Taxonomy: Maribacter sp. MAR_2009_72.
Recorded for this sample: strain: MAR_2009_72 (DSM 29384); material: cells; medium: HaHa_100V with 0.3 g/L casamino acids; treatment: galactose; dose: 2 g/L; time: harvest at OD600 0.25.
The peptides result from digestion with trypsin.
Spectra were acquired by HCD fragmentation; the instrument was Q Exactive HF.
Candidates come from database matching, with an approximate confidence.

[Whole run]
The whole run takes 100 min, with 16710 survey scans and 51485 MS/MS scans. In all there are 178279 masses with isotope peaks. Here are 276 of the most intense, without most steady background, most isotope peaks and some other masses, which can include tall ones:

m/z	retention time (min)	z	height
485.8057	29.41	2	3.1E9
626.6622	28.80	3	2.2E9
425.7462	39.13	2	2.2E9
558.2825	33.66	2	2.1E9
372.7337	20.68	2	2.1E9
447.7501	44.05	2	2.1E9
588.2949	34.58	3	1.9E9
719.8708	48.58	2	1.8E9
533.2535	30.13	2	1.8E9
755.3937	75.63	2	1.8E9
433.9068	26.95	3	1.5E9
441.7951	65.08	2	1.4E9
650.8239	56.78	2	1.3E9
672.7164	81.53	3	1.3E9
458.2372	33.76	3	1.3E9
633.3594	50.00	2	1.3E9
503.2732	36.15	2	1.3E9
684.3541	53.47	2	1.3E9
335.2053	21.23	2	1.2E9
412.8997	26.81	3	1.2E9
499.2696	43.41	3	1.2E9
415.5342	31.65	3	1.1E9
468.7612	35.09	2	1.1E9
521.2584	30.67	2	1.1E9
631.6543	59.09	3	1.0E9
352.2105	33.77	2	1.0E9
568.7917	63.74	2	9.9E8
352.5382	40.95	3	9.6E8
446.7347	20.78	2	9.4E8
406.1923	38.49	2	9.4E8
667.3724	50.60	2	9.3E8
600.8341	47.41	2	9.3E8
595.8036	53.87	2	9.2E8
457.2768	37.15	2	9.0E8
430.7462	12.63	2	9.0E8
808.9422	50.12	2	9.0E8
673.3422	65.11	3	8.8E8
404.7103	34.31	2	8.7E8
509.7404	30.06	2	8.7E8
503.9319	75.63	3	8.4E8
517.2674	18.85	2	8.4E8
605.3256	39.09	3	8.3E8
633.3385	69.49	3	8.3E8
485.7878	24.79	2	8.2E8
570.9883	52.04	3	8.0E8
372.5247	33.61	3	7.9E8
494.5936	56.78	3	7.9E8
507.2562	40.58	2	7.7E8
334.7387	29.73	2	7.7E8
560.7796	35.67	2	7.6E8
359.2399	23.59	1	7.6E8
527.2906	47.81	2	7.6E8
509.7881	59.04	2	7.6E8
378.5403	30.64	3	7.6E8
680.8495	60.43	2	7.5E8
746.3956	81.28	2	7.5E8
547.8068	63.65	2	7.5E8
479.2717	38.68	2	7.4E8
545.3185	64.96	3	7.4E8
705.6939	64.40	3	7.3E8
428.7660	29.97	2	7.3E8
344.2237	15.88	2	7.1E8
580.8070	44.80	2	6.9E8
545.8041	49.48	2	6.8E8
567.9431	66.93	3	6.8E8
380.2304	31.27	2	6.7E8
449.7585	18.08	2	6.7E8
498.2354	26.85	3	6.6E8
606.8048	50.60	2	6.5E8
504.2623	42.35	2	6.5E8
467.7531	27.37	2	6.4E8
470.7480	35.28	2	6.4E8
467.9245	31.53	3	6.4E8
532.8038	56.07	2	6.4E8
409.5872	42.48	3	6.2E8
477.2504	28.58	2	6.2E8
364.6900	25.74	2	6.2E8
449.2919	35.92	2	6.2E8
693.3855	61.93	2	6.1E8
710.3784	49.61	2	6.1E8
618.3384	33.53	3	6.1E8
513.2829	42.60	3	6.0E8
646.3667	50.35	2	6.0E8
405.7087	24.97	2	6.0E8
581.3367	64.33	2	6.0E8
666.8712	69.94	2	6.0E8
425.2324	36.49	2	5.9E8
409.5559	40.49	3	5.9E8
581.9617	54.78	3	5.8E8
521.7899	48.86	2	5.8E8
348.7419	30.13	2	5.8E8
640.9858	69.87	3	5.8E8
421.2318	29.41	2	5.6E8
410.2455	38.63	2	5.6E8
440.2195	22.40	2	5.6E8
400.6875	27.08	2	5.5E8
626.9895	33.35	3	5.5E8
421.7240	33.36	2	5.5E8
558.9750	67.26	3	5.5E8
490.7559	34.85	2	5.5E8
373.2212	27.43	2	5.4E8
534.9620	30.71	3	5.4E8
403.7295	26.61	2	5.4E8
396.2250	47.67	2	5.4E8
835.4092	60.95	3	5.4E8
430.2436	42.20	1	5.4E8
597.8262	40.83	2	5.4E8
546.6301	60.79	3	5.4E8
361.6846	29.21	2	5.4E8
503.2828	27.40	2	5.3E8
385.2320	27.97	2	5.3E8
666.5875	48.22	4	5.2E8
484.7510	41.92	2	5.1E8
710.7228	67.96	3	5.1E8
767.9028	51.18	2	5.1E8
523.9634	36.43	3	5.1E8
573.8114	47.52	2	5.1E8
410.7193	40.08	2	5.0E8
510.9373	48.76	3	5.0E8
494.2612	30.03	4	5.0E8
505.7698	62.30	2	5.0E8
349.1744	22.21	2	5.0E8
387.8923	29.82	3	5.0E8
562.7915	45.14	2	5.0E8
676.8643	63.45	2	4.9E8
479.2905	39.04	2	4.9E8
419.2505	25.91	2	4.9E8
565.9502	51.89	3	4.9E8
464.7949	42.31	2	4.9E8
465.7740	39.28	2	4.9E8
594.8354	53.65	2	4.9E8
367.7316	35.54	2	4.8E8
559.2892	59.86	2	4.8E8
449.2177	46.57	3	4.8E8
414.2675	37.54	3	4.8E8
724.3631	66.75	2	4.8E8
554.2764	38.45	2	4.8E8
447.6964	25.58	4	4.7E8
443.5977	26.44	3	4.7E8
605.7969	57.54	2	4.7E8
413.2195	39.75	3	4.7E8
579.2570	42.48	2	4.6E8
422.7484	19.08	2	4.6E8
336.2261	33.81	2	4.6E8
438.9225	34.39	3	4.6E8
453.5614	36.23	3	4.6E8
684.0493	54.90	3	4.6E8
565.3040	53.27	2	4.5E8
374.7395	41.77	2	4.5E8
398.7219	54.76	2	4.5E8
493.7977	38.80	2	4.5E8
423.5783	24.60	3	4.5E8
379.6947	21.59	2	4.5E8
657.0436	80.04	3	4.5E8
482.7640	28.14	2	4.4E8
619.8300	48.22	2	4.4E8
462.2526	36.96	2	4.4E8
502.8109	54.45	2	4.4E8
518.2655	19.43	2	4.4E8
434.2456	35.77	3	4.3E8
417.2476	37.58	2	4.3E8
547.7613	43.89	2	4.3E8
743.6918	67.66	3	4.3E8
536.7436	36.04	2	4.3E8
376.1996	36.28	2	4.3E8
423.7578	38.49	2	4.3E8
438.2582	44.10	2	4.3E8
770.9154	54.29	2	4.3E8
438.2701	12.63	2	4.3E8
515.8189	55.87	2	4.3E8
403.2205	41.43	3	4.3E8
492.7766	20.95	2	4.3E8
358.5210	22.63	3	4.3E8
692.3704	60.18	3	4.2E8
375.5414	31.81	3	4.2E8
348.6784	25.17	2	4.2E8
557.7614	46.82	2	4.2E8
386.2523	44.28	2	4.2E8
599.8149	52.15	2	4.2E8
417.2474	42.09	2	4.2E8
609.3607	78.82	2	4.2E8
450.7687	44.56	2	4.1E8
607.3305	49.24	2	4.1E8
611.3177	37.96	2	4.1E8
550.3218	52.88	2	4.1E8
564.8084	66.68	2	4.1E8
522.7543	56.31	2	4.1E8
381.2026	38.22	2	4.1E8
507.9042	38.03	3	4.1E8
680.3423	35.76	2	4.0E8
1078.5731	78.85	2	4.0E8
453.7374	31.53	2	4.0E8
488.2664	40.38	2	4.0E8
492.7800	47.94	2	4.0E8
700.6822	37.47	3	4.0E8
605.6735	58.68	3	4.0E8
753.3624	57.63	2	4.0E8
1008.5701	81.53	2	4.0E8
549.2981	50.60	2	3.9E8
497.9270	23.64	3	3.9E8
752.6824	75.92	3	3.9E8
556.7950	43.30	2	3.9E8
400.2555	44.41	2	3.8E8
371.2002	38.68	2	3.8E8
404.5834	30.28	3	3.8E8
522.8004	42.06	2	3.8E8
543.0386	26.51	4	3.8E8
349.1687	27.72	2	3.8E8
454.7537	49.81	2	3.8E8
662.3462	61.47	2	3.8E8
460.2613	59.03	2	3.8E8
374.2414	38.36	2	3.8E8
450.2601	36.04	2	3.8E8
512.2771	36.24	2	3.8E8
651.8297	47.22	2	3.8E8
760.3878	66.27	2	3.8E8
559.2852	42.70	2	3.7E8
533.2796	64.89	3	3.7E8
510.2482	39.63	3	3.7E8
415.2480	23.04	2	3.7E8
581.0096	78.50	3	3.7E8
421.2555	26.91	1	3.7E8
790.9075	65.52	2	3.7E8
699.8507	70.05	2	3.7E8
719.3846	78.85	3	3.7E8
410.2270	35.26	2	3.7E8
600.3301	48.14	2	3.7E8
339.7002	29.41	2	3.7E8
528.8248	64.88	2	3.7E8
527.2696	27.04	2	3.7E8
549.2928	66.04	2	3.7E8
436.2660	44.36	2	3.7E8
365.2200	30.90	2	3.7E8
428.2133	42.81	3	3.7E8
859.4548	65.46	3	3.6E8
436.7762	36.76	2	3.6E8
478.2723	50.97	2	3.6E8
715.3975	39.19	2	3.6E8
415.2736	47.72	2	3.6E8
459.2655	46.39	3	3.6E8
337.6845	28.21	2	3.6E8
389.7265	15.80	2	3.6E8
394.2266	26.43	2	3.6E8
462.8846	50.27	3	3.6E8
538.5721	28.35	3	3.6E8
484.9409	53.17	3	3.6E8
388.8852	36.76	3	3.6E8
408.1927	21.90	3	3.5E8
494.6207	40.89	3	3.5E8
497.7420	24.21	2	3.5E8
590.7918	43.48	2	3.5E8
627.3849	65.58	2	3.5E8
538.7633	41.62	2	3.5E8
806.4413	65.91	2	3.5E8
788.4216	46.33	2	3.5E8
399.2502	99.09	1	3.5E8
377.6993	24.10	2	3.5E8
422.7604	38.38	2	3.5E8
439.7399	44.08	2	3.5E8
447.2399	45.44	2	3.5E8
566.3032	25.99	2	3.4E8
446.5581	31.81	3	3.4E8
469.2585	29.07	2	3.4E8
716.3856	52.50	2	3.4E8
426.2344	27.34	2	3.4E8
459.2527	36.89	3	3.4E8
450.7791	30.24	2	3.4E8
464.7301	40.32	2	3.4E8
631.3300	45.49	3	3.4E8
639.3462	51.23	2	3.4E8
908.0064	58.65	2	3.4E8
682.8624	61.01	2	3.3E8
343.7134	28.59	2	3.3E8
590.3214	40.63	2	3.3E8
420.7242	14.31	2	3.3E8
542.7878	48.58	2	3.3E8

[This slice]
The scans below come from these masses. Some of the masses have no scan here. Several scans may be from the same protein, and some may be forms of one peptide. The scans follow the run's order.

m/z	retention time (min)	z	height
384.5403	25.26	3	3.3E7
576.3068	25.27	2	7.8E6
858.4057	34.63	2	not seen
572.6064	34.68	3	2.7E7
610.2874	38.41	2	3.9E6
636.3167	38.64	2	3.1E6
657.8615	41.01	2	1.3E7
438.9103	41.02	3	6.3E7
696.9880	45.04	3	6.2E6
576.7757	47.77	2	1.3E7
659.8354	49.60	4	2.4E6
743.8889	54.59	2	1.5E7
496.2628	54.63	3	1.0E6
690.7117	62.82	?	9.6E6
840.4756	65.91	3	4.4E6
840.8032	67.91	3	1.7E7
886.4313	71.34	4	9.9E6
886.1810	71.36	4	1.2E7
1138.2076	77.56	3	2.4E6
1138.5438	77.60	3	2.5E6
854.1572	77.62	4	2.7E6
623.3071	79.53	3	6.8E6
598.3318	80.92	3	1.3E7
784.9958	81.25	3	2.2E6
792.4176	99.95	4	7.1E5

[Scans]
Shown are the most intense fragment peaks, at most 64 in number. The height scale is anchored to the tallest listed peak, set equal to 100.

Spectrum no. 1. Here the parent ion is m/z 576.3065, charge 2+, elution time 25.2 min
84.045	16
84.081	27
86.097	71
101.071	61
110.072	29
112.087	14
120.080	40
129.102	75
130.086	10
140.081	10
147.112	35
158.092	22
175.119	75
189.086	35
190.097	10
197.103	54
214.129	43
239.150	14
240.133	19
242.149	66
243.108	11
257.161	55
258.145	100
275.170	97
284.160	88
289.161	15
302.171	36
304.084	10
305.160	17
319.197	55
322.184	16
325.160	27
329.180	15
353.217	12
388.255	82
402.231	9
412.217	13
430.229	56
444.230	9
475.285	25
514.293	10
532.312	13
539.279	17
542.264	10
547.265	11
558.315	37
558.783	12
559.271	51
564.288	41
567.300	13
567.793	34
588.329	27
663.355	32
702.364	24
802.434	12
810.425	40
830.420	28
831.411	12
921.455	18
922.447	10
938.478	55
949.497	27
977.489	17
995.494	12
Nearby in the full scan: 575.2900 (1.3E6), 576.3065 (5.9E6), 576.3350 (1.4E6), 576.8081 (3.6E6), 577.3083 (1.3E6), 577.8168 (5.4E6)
Peaks accounted for:
175.12 → y1
322.18 → y2
564.29 → y4
663.36 → y5
810.43 → y6
938.48 → y7
214.13 → b2
588.33 → b5
702.36 → b6
830.42 → b7
977.49 → b8
158.09 → y1-NH3
305.16 → y2-NH3
547.27 → y4-NH3
921.46 → y7-NH3
539.28 → y8-NH3++
197.10 → b2-NH3
325.16 → b3-NH3
802.43 → a7
949.50 → a8
567.30 → precursor-H2O++
567.79 → precursor-NH3++
84.05 → Q-NH3 immonium
101.07 → Q immonium
112.09 → R-NH3 immonium
120.08 → F immonium
Putative peptide: GRQFVNQFR
Chance of being right: 99%

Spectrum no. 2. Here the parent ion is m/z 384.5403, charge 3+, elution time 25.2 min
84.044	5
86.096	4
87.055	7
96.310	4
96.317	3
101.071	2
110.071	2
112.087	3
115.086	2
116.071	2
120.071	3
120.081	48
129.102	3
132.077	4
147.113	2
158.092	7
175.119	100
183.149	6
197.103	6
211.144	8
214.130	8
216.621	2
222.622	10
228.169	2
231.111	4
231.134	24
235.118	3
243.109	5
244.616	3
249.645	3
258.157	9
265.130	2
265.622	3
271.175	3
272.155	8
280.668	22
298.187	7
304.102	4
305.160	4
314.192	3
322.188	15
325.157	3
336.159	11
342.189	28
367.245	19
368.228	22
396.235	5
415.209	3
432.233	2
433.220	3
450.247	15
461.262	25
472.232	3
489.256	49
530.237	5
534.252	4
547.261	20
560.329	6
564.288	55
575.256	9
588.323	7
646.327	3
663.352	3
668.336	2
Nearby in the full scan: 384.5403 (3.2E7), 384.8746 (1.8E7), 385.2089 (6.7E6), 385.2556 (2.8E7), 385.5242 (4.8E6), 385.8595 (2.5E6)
Same neutral mass as scan 1, in a different charge state and at about the same time. Shared peaks include scan 1's b2, b5, y1, y2, y4 and y5.
Peaks accounted for:
175.12 → y1
322.19 → y2
450.25 → y3
564.29 → y4
663.35 → y5
214.13 → b2
342.19 → b3
489.26 → b4
588.32 → b5
158.09 → y1-NH3
305.16 → y2-NH3
432.23 → y3-H2O
433.22 → y3-NH3
547.26 → y4-NH3
646.33 → y5-NH3
197.10 → b2-NH3
325.16 → b3-NH3
472.23 → b4-NH3
314.19 → a3
461.26 → a4
560.33 → a5
243.11 → NQ internal
84.04 → Q-NH3 immonium
87.06 → N immonium
101.07 → Q immonium
112.09 → R-NH3 immonium
120.08 → F immonium
Putative peptide: GRQFVNQFR
Chance of being right: 99%

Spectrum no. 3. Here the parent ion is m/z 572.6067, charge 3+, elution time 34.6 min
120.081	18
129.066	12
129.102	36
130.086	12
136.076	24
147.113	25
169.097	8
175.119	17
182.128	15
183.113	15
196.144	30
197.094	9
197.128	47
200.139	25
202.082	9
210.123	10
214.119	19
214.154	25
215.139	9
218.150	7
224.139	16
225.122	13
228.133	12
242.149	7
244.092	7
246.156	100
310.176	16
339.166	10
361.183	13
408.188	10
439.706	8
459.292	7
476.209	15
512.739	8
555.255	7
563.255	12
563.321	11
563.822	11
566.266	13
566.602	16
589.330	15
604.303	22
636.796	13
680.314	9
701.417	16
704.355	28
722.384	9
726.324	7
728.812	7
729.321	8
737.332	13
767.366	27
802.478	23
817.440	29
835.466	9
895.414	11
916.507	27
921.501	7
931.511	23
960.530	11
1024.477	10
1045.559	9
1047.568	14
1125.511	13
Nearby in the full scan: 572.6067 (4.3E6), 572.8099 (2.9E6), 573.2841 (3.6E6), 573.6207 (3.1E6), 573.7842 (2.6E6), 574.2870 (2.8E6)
Peaks accounted for:
175.12 → y1
246.16 → y2
361.18 → y3
476.21 → y4
604.30 → y5
767.37 → y6
895.41 → y7
1024.48 → y8
512.74 → y8++
1125.51 → y9
563.26 → y9++
636.80 → y10++
680.31 → y11++
737.33 → y12++
242.15 → b2
439.71 → y7-NH3++
728.81 → y12-NH3++
224.14 → b2-H2O
225.12 → b2-NH3
339.17 → b3-NH3
726.32 → b12-H2O++
214.15 → a2
566.27 → precursor-H2O+++
566.60 → precursor-NH3+++
200.14 → LN-CO internal
202.08 → NS internal
228.13 → LN internal
120.08 → F immonium
136.08 → Y immonium
Putative peptide: QLNSFTEQYKDDAR isolated at M+1
Chance of being right: 99%
Protein: Sortilin, neurotensin receptor 3 (SAMN05192545_3238, A0ABY0UW89, Maribacter dokdonensis)

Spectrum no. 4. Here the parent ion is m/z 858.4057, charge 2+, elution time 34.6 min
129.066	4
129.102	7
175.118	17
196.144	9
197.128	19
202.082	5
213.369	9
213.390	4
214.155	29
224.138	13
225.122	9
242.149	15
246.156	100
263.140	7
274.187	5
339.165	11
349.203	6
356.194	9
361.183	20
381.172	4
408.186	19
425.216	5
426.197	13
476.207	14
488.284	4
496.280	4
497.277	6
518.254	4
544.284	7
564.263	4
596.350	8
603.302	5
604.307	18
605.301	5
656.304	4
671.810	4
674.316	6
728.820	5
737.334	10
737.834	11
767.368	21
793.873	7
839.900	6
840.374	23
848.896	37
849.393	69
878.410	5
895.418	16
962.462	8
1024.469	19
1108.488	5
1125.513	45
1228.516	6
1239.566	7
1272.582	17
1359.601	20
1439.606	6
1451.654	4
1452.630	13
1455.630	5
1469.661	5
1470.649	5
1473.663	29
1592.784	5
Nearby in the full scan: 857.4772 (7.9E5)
Peaks accounted for:
175.12 → y1
246.16 → y2
361.18 → y3
476.21 → y4
604.31 → y5
767.37 → y6
895.42 → y7
1024.47 → y8
1125.51 → y9
1272.58 → y10
1359.60 → y11
1473.66 → y12
737.33 → y12++
793.87 → y13++
242.15 → b2
356.19 → b3
1469.66 → b12
878.41 → y7-NH3
1108.49 → y9-NH3
1455.63 → y12-H2O
728.82 → y12-NH3++
224.14 → b2-H2O
225.12 → b2-NH3
339.17 → b3-NH3
425.22 → b4-H2O
426.20 → b4-NH3
674.32 → b6-NH3
1451.65 → b12-H2O
1452.63 → b12-NH3
214.16 → a2
848.90 → precursor-H2O++
849.39 → precursor-NH3++
202.08 → NS internal
737.83 → y12++ iso1
Putative peptide: QLNSFTEQYKDDAR isolated at M+1
Chance of being right: 99%
Protein: Sortilin, neurotensin receptor 3 (SAMN05192545_3238, A0ABY0UW89, Maribacter dokdonensis)

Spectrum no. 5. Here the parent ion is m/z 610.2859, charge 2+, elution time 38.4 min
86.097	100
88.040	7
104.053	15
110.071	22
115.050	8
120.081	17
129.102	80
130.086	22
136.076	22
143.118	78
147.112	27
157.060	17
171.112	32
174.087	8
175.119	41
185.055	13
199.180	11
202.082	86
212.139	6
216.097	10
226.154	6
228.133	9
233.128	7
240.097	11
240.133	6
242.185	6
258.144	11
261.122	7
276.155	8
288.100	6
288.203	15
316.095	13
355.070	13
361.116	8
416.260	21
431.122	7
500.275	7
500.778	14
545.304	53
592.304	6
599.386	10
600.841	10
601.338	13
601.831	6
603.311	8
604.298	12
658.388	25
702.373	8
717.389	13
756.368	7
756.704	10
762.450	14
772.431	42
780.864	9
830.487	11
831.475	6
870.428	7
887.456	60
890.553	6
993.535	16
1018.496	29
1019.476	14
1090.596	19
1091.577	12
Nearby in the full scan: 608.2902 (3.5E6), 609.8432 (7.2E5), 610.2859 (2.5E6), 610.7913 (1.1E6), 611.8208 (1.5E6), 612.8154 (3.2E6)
Peaks accounted for:
175.12 → y1
288.20 → y2
416.26 → y3
545.30 → y4
658.39 → y5
772.43 → y6
887.46 → y7
1018.50 → y8
202.08 → b2
870.43 → y7-NH3
185.06 → b2-NH3
316.10 → b3-NH3
431.12 → b4-NH3
174.09 → a2
228.13 → NL internal
361.12 → NMD internal
86.10 → L/I immonium
88.04 → D immonium
104.05 → M immonium
Putative peptide: SNMDNLEQIR
Chance of being right: 90%

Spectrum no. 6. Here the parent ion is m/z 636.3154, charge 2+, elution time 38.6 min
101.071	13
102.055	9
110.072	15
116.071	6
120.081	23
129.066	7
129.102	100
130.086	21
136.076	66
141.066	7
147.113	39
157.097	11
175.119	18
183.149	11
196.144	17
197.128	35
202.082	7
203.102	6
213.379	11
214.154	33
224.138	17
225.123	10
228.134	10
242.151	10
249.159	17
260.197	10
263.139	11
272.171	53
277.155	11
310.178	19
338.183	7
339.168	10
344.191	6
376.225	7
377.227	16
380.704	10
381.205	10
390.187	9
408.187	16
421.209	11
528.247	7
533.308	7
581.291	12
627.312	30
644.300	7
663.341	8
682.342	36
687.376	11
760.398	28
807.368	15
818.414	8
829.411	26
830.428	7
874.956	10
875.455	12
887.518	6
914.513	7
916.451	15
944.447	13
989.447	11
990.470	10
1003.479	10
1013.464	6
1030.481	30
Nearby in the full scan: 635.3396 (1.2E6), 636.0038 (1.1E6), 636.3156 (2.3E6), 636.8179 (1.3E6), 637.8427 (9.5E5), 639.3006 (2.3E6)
Peaks accounted for:
147.11 → y1
310.18 → y2
581.29 → y4
682.34 → y5
829.41 → y6
916.45 → y7
1030.48 → y8
242.15 → b2
129.10 → y1-H2O
130.09 → y1-NH3
421.21 → y3-NH3
1013.46 → y8-NH3
224.14 → b2-H2O
225.12 → b2-NH3
338.18 → b3-H2O
339.17 → b3-NH3
944.45 → b8-H2O
101.07 → a1
214.15 → a2
627.31 → precursor-H2O++
202.08 → NS internal
228.13 → LN internal
120.08 → F immonium
136.08 → Y immonium
Putative peptide: QLNSFTE(+14.02)QYK
Chance of being right: 90%
Protein: Sortilin, neurotensin receptor 3 (SAMN05192545_3238, A0ABY0UW89, Maribacter dokdonensis)

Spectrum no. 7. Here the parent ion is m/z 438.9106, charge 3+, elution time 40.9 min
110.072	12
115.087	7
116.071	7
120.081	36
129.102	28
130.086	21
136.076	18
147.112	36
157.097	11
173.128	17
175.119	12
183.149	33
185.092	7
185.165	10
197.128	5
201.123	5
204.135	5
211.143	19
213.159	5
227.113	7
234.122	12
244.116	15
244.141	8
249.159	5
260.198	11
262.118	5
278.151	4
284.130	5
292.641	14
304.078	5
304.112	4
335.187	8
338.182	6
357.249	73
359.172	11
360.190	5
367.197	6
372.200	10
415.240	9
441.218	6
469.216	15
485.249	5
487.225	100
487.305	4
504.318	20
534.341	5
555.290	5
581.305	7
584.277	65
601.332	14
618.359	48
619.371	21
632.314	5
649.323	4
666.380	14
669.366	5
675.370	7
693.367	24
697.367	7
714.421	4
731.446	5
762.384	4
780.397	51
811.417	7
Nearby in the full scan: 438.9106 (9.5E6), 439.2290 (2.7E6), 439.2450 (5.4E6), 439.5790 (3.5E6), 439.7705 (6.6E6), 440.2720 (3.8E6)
Peaks accounted for:
147.11 → y1
260.20 → y2
357.25 → y3
504.32 → y4
618.36 → y5
731.45 → y6
244.14 → b2
372.20 → b3
487.23 → b4
244.12 → b4++
584.28 → b5
292.64 → b5++
697.37 → b6
811.42 → b7
129.10 → y1-H2O
130.09 → y1-NH3
601.33 → y5-NH3
714.42 → y6-NH3
227.11 → b2-NH3
469.22 → b4-H2O
284.13 → b5-NH3++
669.37 → a6
183.15 → PL-CO internal
211.14 → PL internal
234.12 → NF-CO internal
262.12 → NF internal
359.17 → NFP internal
120.08 → F immonium
Putative peptide: SRQDPLNFPIK
Chance of being right: 99%
Protein: Sortilin, neurotensin receptor 3 (SAMN05192545_3238, A0ABY0UW89, Maribacter dokdonensis)

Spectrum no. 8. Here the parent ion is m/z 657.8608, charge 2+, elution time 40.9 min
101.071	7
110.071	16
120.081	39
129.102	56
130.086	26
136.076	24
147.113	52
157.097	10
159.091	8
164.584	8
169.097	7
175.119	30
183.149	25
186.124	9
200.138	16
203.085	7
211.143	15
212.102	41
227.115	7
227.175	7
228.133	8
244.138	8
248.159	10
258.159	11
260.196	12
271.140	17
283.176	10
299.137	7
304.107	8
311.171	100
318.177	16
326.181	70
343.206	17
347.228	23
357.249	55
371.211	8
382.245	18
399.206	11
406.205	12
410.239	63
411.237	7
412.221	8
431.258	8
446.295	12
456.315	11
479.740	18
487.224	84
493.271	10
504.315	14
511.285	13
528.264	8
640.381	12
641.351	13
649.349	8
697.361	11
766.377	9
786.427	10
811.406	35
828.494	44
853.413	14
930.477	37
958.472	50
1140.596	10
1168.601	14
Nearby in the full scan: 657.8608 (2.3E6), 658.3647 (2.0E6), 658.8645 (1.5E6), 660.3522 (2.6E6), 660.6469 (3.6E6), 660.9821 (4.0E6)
Same neutral mass as scan 7, at another charge and at about the same time. Shared peaks include that scan's b2, b4, b6, b7, y1, y2, y3 and y4.
Peaks accounted for:
147.11 → y1
260.20 → y2
357.25 → y3
504.32 → y4
828.49 → y7
244.14 → b2
487.22 → b4
697.36 → b6
811.41 → b7
406.21 → b7++
958.47 → b8
479.74 → b8++
528.26 → b9++
1168.60 → b10
129.10 → y1-H2O
130.09 → y1-NH3
227.12 → b2-NH3
930.48 → a8
649.35 → precursor-NH3++
101.07 → Q immonium
120.08 → F immonium
Putative peptide: SRQDPLNFPIK
Chance of being right: 99%
Protein: Sortilin, neurotensin receptor 3 (SAMN05192545_3238, A0ABY0UW89, Maribacter dokdonensis)

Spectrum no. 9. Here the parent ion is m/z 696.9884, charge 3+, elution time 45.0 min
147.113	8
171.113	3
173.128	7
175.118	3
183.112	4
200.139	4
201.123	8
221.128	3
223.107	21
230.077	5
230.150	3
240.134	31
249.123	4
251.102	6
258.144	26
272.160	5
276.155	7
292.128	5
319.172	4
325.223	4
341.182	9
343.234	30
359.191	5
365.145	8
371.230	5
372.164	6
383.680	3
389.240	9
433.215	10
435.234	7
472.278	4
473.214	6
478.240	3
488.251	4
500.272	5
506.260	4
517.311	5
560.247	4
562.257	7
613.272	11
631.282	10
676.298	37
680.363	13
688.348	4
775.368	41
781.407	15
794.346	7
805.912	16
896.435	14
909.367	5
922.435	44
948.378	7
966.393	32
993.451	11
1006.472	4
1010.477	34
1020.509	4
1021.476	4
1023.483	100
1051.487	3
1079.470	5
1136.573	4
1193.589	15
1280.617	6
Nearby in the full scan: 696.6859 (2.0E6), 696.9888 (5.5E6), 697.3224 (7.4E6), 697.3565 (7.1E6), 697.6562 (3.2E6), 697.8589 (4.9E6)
Peaks accounted for:
147.11 → y1
276.16 → y2
389.24 → y3
680.36 → y5
781.41 → y6
896.44 → y7
1010.48 → y8
372.16 → b3
473.21 → b4
560.25 → b5
631.28 → b6
794.35 → b7
909.37 → b8
966.39 → b9
1079.47 → b10
258.14 → y2-H2O
371.23 → y3-H2O
500.27 → y4-NH3
993.45 → y8-NH3
613.27 → b6-H2O
948.38 → b9-H2O
1051.49 → a10
506.26 → TYQL internal
Putative peptide: SFHTSAYDGLNDTYQLEK
Chance of being right: 99%

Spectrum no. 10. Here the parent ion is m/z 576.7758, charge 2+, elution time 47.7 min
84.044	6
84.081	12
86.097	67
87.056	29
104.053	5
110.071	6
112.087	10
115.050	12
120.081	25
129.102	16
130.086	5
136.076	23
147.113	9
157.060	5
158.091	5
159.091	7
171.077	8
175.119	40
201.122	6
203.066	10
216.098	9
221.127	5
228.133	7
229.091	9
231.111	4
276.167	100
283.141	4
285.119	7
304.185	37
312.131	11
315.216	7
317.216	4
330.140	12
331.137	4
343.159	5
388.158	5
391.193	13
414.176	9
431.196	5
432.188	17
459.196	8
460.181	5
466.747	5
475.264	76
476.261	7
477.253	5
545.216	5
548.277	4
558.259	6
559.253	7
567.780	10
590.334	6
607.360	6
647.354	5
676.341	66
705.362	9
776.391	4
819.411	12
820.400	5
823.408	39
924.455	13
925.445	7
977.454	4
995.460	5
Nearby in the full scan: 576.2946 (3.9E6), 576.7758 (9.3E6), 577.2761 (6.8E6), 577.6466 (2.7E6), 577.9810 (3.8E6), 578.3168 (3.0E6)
Peaks accounted for:
175.12 → y1
276.17 → y2
391.19 → y3
676.34 → y5
823.41 → y6
924.46 → y7
115.05 → b2
229.09 → b3
330.14 → b4
158.09 → y1-NH3
312.13 → b4-H2O
459.20 → b5-H2O
460.18 → b5-NH3
559.25 → b6-NH3
87.06 → a2
216.10 → NT internal
112.09 → R-NH3 immonium
120.08 → F immonium
159.09 → W immonium
Putative peptide: GGNTFVWDTR
Chance of being right: 99%
Protein: Sortilin, neurotensin receptor 3 (SAMN05192545_3238, A0ABY0UW89, Maribacter dokdonensis)

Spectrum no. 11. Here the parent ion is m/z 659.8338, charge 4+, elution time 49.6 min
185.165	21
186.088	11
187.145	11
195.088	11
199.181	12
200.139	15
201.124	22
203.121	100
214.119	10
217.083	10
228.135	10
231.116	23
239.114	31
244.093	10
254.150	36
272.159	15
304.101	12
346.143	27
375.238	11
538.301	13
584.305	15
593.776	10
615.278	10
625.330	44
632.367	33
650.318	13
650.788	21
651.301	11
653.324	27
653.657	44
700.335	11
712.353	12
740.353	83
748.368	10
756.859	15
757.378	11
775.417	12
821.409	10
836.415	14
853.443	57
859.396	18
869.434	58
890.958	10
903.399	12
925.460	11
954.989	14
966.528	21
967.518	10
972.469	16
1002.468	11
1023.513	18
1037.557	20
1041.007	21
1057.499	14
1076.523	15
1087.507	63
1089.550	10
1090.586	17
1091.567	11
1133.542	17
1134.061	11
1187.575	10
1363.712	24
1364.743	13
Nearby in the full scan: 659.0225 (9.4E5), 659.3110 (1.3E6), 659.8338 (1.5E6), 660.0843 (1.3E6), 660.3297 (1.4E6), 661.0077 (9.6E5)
Peaks accounted for: no ion series assigned
Putative peptide: unassigned

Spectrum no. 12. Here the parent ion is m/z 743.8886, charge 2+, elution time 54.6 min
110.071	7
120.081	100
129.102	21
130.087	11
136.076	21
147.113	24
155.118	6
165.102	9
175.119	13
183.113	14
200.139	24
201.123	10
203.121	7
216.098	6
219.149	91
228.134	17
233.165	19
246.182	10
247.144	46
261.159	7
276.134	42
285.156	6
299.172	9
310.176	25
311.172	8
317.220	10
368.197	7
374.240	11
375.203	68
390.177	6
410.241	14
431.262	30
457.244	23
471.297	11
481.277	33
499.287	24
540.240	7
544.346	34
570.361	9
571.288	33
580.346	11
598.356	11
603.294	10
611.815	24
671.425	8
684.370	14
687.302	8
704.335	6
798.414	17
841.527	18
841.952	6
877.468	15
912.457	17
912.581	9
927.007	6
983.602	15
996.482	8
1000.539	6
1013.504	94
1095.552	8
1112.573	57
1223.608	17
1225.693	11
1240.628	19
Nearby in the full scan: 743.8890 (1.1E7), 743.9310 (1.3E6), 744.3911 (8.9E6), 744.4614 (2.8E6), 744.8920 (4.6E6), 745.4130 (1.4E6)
Peaks accounted for:
147.11 → y1
310.18 → y2
457.24 → y3
571.29 → y4
684.37 → y5
798.41 → y6
912.46 → y7
1013.50 → y8
1112.57 → y9
1240.63 → y10
247.14 → b2
375.20 → b3
129.10 → y1-H2O
130.09 → y1-NH3
996.48 → y8-NH3
1095.55 → y9-NH3
1223.61 → y10-NH3
611.82 → y10-H2O++
219.15 → a2
183.11 → VT-H2O internal
200.14 → QV-CO internal
201.12 → VT internal
216.10 → TN internal
228.13 → QV internal
276.13 → FQ internal
120.08 → F immonium
136.08 → Y immonium
Putative peptide: VFQVTNNLNFYK
Chance of being right: 99%

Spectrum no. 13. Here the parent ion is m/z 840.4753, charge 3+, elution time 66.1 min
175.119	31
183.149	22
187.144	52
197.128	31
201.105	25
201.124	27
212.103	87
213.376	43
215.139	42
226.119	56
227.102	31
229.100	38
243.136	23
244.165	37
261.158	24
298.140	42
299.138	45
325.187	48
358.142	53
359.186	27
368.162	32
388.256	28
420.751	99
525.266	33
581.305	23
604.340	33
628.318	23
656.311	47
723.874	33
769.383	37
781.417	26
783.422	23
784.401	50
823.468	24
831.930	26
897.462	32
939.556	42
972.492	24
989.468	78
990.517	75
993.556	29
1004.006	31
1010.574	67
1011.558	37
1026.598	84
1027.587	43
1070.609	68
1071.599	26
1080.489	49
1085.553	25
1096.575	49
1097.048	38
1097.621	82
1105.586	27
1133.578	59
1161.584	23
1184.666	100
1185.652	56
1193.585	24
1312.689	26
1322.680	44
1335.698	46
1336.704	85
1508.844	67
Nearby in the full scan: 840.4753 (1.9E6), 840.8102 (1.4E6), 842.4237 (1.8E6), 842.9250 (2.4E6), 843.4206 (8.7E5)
Peaks accounted for:
388.26 → y4
420.75 → y8++
939.56 → y9
1026.60 → y10
1097.62 → y11
1184.67 → y12
1508.84 → y15
229.10 → b2
358.14 → b3
656.31 → b6
769.38 → b7
1010.57 → b9
243.14 → y5-NH3++
823.47 → y8-NH3
1185.65 → y23-NH3++
993.56 → b9-NH3
781.42 → b15-H2O++
201.11 → a2
298.14 → PEA internal
325.19 → LPN internal
525.27 → PEANI internal
581.31 → PQLNGA internal
Putative peptide: MPEANIIKLPNISASVPQLNGAIK isolated at M+1
Chance of being right: 90%

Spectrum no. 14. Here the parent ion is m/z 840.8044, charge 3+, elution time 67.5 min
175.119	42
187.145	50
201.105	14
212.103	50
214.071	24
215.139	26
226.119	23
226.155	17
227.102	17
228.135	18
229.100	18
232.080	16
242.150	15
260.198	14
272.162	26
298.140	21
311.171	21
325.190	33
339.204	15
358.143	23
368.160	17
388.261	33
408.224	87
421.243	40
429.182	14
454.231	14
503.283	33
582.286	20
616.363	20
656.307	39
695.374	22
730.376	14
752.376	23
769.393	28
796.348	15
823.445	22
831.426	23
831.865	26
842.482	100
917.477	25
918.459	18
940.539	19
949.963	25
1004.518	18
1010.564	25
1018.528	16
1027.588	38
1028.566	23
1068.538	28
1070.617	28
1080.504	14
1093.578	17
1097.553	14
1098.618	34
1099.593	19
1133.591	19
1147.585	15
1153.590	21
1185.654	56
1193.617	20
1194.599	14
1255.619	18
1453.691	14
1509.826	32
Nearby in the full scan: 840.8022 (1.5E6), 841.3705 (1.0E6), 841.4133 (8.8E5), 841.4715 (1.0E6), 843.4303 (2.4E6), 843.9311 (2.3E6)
Peaks accounted for:
260.20 → y2
388.26 → y4
503.28 → y5
616.36 → y6
421.24 → y8++
940.54 → y9
1027.59 → y10
1098.62 → y11
1185.65 → y12
1509.83 → y15
229.10 → b2
358.14 → b3
429.18 → b4
656.31 → b6
769.39 → b7
1010.56 → b9
752.38 → b7-NH3
201.11 → a2
242.15 → GAI internal
272.16 → ISA internal
298.14 → PEA internal
325.19 → LPN internal
339.20 → PQL internal
454.23 → PQLN(+0.98) internal
582.29 → PQLN(+0.98)GA internal
Putative peptide: MPEANIIKLPNISASVPQLN(+0.98)GAIK isolated at M+1
Chance of being right: 50%

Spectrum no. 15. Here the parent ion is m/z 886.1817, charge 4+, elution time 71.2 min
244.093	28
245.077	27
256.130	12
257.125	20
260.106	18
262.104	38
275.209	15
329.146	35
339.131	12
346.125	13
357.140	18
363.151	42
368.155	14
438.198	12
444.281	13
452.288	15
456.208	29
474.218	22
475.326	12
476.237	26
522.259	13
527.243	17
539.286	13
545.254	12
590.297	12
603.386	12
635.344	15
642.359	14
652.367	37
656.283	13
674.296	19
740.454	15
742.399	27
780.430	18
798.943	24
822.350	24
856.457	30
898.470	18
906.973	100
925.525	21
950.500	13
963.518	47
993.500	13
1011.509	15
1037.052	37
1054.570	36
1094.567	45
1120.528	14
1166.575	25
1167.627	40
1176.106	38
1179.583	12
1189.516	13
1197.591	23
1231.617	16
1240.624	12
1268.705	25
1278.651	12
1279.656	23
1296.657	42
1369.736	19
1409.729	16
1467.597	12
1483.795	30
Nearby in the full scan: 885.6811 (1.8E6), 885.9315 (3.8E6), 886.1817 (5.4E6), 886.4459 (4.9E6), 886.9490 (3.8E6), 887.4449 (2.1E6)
Peaks accounted for:
275.21 → y2
475.33 → y4
603.39 → y5
740.45 → y6
925.53 → y8
1054.57 → y9
1268.71 → y11
1369.74 → y12
1483.80 → y13
742.40 → y13++
798.94 → y14++
856.46 → y15++
906.97 → y16++
963.52 → y17++
1037.05 → y18++
1094.57 → y19++
474.22 → b5
545.25 → b6
674.30 → b7
1467.60 → b13
898.47 → y16-NH3++
357.14 → b4-H2O
456.21 → b5-H2O
527.24 → b6-H2O
656.28 → b7-H2O
244.09 → EN internal
257.13 → QQ internal
Putative peptide: AESSVAEM(+15.99)QQQFDFITDINTTIENAHQSIKK isolated at M+2
Chance of being right: 90%
Protein: Sortilin, neurotensin receptor 3 (SAMN05192545_3238, A0ABY0UW89, Maribacter dokdonensis)

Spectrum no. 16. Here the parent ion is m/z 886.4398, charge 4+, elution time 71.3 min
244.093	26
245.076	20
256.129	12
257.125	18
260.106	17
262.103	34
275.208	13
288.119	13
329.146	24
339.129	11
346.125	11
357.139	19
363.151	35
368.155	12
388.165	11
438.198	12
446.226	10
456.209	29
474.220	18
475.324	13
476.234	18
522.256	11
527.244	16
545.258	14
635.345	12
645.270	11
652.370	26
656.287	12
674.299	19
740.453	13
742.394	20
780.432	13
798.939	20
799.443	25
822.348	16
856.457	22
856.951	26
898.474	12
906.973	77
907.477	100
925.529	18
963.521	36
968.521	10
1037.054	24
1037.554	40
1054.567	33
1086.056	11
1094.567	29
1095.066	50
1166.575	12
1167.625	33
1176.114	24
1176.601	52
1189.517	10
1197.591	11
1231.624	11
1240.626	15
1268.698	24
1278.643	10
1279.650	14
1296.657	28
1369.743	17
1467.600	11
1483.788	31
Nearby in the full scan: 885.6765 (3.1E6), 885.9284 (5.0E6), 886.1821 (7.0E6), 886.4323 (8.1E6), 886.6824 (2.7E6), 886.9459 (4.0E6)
Peaks accounted for:
275.21 → y2
475.32 → y4
925.53 → y8
1054.57 → y9
1268.70 → y11
1369.74 → y12
1483.79 → y13
742.39 → y13++
798.94 → y14++
856.46 → y15++
906.97 → y16++
963.52 → y17++
1037.05 → y18++
1094.57 → y19++
288.12 → b3
474.22 → b5
545.26 → b6
674.30 → b7
1467.60 → b13
1086.06 → y19-NH3++
357.14 → b4-H2O
456.21 → b5-H2O
527.24 → b6-H2O
656.29 → b7-H2O
446.23 → a5
244.09 → EN internal
257.13 → QQ internal
799.44 → y14++ iso1
907.48 → y16++ iso1
1037.55 → y18++ iso1
1095.07 → y19++ iso1
Putative peptide: AESSVAEM(+15.99)QQQFDFITDINTTIENAHQSIKK isolated at M+3
Chance of being right: 85%
Protein: Sortilin, neurotensin receptor 3 (SAMN05192545_3238, A0ABY0UW89, Maribacter dokdonensis)

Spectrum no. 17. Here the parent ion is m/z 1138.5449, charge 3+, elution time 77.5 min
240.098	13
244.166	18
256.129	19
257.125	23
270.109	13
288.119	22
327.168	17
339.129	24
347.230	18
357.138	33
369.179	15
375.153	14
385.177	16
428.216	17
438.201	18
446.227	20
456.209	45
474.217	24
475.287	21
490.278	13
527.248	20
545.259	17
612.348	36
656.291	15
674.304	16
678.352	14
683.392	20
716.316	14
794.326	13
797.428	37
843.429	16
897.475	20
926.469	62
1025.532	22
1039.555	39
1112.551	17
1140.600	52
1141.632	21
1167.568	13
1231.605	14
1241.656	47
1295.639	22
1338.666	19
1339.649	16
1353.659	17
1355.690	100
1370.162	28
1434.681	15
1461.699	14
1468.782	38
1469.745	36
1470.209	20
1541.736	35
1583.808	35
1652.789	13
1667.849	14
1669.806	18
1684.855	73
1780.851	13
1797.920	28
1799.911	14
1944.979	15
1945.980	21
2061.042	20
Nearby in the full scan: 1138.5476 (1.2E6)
Peaks accounted for:
347.23 → y3
475.29 → y4
612.35 → y5
683.39 → y6
797.43 → y7
926.47 → y8
1039.56 → y9
1140.60 → y10
1241.66 → y11
1355.69 → y12
678.35 → y12++
1468.78 → y13
1583.81 → y14
1684.86 → y15
1797.92 → y16
1944.98 → y17
1370.16 → y23++
1434.68 → y24++
1470.21 → y25++
288.12 → b3
375.15 → b4
474.22 → b5
545.26 → b6
674.30 → b7
1338.67 → y12-NH3
1667.85 → y15-NH3
1461.70 → y25-NH3++
270.11 → b3-H2O
357.14 → b4-H2O
456.21 → b5-H2O
527.25 → b6-H2O
656.29 → b7-H2O
446.23 → a5
428.22 → IENA internal
1945.98 → y17 iso1
Putative peptide: AESSVAEM(+15.99)QQ(+0.98)QFDFITDINTTIENAHQSIK isolated at M+1
Chance of being right: 25%
Competing matches: AESSVAEM(+15.99)QQQ(+0.98)FDFITDINTTIENAHQSIK isolated at M+1 - 20%; AESSVAEM(+15.99)QQQFDFITDINTTIENAHQSIK isolated at M+2 - 20%; AESSVAEM(+15.99)Q(+0.98)QQFDFITDINTTIENAHQSIK isolated at M+1 - 20%
Deamidation and a 13C precursor both add about 1 Da.
Protein: Sortilin, neurotensin receptor 3 (SAMN05192545_3238, A0ABY0UW89, Maribacter dokdonensis)

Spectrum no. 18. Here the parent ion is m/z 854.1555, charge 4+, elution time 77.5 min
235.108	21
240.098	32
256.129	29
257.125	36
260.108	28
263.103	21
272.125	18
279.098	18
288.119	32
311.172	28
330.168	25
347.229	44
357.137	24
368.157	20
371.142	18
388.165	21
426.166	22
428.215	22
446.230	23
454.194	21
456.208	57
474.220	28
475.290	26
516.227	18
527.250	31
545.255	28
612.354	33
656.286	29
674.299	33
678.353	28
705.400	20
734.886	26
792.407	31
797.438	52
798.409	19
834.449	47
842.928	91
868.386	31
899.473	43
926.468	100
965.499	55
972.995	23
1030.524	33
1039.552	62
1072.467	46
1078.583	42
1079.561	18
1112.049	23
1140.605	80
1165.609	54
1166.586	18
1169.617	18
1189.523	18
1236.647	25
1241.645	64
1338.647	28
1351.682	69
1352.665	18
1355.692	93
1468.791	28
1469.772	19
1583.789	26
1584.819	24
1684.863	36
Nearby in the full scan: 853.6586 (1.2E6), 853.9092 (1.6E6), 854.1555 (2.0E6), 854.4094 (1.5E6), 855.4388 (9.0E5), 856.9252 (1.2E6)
Peaks accounted for:
347.23 → y3
475.29 → y4
612.35 → y5
797.44 → y7
926.47 → y8
1039.55 → y9
1140.61 → y10
1241.65 → y11
1355.69 → y12
678.35 → y12++
1468.79 → y13
734.89 → y13++
1583.79 → y14
792.41 → y14++
1684.86 → y15
842.93 → y15++
899.47 → y16++
973.00 → y17++
1030.52 → y18++
288.12 → b3
474.22 → b5
545.26 → b6
674.30 → b7
1338.65 → y12-NH3
357.14 → b4-H2O
456.21 → b5-H2O
527.25 → b6-H2O
656.29 → b7-H2O
235.11 → FD-CO internal
257.13 → QQ internal
263.10 → FD internal
330.17 → ITD internal
428.22 → IENA internal
Putative peptide: AESSVAEM(+15.99)QQQFDFITDINTTIENAHQSIK isolated at M+2
Chance of being right: 80%
Competing matches: AESSVAEM(+15.99)QQ(+0.98)QFDFITDINTTIENAHQSIK isolated at M+1 - 5%; AESSVAEM(+15.99)QQQ(+0.98)FDFITDINTTIENAHQSIK isolated at M+1 - 5%; AESSVAEM(+15.99)Q(+0.98)QQFDFITDINTTIENAHQSIK isolated at M+1 - 5%
Deamidation and a 13C precursor both add about 1 Da.
Protein: Sortilin, neurotensin receptor 3 (SAMN05192545_3238, A0ABY0UW89, Maribacter dokdonensis)

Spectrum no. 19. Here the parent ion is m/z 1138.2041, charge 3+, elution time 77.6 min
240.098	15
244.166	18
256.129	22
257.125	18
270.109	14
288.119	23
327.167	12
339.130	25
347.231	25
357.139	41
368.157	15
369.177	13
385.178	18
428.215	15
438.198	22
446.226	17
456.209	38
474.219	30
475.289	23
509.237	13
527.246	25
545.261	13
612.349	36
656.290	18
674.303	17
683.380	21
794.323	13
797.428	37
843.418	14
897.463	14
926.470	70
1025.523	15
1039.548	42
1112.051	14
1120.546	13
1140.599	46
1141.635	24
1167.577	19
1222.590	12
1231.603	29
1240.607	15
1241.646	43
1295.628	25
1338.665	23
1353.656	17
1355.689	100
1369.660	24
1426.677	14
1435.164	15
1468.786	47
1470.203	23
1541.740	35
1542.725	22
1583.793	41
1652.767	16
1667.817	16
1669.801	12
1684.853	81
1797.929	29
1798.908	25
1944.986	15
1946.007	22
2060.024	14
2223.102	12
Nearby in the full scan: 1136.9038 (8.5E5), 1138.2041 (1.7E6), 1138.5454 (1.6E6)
Peaks accounted for:
347.23 → y3
475.29 → y4
612.35 → y5
683.38 → y6
797.43 → y7
926.47 → y8
1039.55 → y9
1140.60 → y10
1241.65 → y11
1355.69 → y12
1468.79 → y13
1583.79 → y14
1684.85 → y15
1797.93 → y16
1944.99 → y17
2060.02 → y18
1369.66 → y23++
288.12 → b3
474.22 → b5
545.26 → b6
674.30 → b7
1338.67 → y12-NH3
1667.82 → y15-NH3
270.11 → b3-H2O
357.14 → b4-H2O
456.21 → b5-H2O
527.25 → b6-H2O
656.29 → b7-H2O
446.23 → a5
257.13 → QQ internal
428.22 → IENA internal
Putative peptide: AESSVAEM(+15.99)QQQFDFITDINTTIENAHQSIK isolated at M+1
Chance of being right: 90%
Protein: Sortilin, neurotensin receptor 3 (SAMN05192545_3238, A0ABY0UW89, Maribacter dokdonensis)

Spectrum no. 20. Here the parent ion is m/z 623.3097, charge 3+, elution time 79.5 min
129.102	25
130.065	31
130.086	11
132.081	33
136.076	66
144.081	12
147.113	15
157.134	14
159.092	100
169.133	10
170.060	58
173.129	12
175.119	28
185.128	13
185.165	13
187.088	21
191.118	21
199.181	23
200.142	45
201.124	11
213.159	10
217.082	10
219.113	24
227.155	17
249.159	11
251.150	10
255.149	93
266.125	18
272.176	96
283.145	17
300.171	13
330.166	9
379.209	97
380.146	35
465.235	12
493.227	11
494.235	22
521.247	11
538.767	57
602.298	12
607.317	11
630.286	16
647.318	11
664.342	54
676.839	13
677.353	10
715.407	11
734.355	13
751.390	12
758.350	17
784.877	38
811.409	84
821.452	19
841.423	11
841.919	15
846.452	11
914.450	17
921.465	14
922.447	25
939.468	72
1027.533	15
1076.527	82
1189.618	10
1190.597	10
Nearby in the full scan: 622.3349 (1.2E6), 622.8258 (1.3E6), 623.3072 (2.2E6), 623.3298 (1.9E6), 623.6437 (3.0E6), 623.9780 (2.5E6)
Peaks accounted for:
175.12 → y1
379.21 → y3
494.24 → y4
607.32 → y5
664.34 → y6
811.41 → y7
939.47 → y8
1076.53 → y9
538.77 → y9++
1189.62 → y10
676.84 → y11++
734.36 → y12++
784.88 → y13++
841.42 → y14++
300.17 → b2
647.32 → y6-NH3
921.47 → y8-H2O
922.45 → y8-NH3
272.18 → a2
217.08 → TD internal
251.15 → IH internal
266.13 → HQ internal
330.17 → LTD internal
380.15 → TDY internal
493.23 → LTDY internal
136.08 → Y immonium
159.09 → W immonium
841.92 → y14++ iso1
Putative peptide: WLTDYIHQFGIDGFR
Chance of being right: 99%

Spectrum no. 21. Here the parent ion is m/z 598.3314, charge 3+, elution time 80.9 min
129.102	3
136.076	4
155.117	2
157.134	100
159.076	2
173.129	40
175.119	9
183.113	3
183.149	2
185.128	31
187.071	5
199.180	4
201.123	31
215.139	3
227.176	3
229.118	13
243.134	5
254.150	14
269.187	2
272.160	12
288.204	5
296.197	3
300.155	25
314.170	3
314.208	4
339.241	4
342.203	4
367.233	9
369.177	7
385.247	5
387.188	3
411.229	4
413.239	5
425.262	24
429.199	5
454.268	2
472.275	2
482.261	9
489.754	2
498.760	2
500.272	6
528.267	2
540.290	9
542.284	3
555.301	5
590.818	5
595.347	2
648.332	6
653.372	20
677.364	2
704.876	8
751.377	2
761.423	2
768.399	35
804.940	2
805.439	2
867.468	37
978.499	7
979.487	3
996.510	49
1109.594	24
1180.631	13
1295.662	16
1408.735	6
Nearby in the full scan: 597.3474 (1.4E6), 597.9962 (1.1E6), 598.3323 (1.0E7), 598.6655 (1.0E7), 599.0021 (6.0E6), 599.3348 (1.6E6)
Peaks accounted for:
175.12 → y1
288.20 → y2
425.26 → y3
540.29 → y4
653.37 → y5
768.40 → y6
867.47 → y7
996.51 → y8
498.76 → y8++
1109.59 → y9
555.30 → y9++
1180.63 → y10
590.82 → y10++
1295.66 → y11
648.33 → y11++
1408.74 → y12
704.88 → y12++
761.42 → y13++
804.94 → y14++
185.13 → b2
272.16 → b3
385.25 → b4
751.38 → y6-NH3
978.50 → y8-H2O
979.49 → y8-NH3
489.75 → y8-H2O++
254.15 → b3-H2O
367.23 → b4-H2O
595.35 → b6-H2O
157.13 → a2
159.08 → DA-CO internal
173.13 → IS-CO internal
183.11 → IS-H2O internal
187.07 → DA internal
199.18 → IL-CO internal
201.12 → IS internal
215.14 → LE-CO internal
227.18 → IL internal
229.12 → LD internal
243.13 → LE internal
296.20 → ISI-H2O internal
300.16 → LDA internal
314.17 → ALE internal
314.21 → ISI internal
342.20 → ILD internal
413.24 → ILDA internal
429.20 → DALE internal
805.44 → y14++ iso1
Putative peptide: AISILDALEVDLDHLR
Chance of being right: 99%

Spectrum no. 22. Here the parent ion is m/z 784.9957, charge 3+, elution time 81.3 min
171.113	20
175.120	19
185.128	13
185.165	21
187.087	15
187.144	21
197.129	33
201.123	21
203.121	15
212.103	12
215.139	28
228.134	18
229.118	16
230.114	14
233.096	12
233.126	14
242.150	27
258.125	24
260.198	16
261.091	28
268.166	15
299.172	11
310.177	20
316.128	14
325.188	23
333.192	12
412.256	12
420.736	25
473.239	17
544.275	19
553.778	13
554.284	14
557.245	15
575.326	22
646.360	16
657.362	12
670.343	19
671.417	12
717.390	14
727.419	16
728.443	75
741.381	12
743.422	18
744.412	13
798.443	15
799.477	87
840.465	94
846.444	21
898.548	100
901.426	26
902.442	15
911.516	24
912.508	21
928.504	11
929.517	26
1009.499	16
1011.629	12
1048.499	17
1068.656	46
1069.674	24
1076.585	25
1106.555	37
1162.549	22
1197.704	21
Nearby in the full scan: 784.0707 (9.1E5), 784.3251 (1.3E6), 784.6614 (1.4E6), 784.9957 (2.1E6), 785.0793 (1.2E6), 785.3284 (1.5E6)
Peaks accounted for: no ion series assigned
Putative peptide: no confident match
Some peaks fit a peptide that may have been co-isolated: IGLQIMAIAGYDPYEAAELWK, charge 3, m/z 784.74; its peaks: b2 171.11, y2 333.19, b4 412.26, y5 646.36, y6 717.39, b7 727.42, y8 1009.50, y9 1106.56

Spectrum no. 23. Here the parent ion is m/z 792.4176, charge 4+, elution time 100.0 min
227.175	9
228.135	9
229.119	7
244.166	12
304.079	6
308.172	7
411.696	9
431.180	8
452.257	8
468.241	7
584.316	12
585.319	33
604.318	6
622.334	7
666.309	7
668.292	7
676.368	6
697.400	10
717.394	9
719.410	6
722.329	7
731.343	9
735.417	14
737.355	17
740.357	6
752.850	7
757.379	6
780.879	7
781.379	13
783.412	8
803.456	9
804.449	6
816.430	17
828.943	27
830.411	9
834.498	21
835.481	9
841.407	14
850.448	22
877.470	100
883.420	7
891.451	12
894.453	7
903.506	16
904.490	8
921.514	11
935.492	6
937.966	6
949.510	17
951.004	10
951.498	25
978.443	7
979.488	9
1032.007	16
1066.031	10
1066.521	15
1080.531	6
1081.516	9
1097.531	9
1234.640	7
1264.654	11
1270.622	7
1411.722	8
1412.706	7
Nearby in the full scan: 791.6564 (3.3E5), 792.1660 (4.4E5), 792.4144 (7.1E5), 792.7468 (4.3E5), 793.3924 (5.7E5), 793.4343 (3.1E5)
Peaks accounted for:
803.46 → y7
828.94 → y15++
877.47 → y16++
585.32 → y16+++
951.00 → y17++
1066.03 → y19++
308.17 → b3
622.33 → b6
735.42 → b7
921.51 → b9
1264.65 → b12
1411.72 → b13
604.32 → b6-H2O
903.51 → b9-H2O
904.49 → b9-NH3
452.26 → b9-H2O++
228.14 → LN internal
229.12 → ID internal
431.18 → SIDD internal
668.29 → PPTEQD internal
951.50 → y17++ iso1
Putative peptide: LGHLNSLVSIDDFPPTEQDIAVKNELTAK isolated at M+2
Chance of being right: 90%
Protein: Sortilin, neurotensin receptor 3 (SAMN05192545_3238, A0ABY0UW89, Maribacter dokdonensis)

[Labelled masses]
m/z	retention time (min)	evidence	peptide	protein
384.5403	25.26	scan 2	GRQFVNQFR	-
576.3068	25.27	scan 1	GRQFVNQFR	-
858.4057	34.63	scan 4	QLNSFTEQYKDDAR isolated at M+1	Sortilin, neurotensin receptor 3 (A0ABY0UW89)
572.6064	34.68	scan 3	QLNSFTEQYKDDAR isolated at M+1	Sortilin, neurotensin receptor 3 (A0ABY0UW89)
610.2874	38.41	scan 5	SNMDNLEQIR	-
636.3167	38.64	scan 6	QLNSFTE(+14.02)QYK	Sortilin, neurotensin receptor 3 (A0ABY0UW89)
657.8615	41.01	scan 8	SRQDPLNFPIK	Sortilin, neurotensin receptor 3 (A0ABY0UW89)
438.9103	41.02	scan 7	SRQDPLNFPIK	Sortilin, neurotensin receptor 3 (A0ABY0UW89)
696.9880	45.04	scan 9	SFHTSAYDGLNDTYQLEK	-
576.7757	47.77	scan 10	GGNTFVWDTR	Sortilin, neurotensin receptor 3 (A0ABY0UW89)
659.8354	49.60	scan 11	no label	-
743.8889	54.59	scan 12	VFQVTNNLNFYK	-
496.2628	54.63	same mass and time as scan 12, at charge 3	VFQVTNNLNFYK	-
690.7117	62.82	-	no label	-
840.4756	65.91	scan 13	MPEANIIKLPNISASVPQLNGAIK isolated at M+1	-
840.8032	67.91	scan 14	MPEANIIKLPNISASVPQLN(+0.98)GAIK isolated at M+1 (only a guess)	-
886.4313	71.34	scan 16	AESSVAEM(+15.99)QQQFDFITDINTTIENAHQSIKK isolated at M+3	Sortilin, neurotensin receptor 3 (A0ABY0UW89)
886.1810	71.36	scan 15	AESSVAEM(+15.99)QQQFDFITDINTTIENAHQSIKK isolated at M+2	Sortilin, neurotensin receptor 3 (A0ABY0UW89)
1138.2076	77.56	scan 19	AESSVAEM(+15.99)QQQFDFITDINTTIENAHQSIK isolated at M+1	Sortilin, neurotensin receptor 3 (A0ABY0UW89)
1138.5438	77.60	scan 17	AESSVAEM(+15.99)QQ(+0.98)QFDFITDINTTIENAHQSIK isolated at M+1 (uncertain)	Sortilin, neurotensin receptor 3 (A0ABY0UW89)
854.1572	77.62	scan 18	AESSVAEM(+15.99)QQQFDFITDINTTIENAHQSIK isolated at M+2 (uncertain)	Sortilin, neurotensin receptor 3 (A0ABY0UW89)
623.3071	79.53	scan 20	WLTDYIHQFGIDGFR	-
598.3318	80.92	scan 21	AISILDALEVDLDHLR	-
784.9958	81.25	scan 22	no label	-
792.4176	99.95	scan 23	LGHLNSLVSIDDFPPTEQDIAVKNELTAK isolated at M+2	Sortilin, neurotensin receptor 3 (A0ABY0UW89)

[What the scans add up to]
- Scans 3, 4, 6, 7, 8, 10, 15, 16, 17, 18, 19 and 23: 7 peptides of Sortilin, neurotensin receptor 3 (SAMN05192545_3238, A0ABY0UW89, Maribacter dokdonensis). These scans cover residues 836-845, 895-925, 932-945, 974-984 and 989-1017 of its 1054 residues.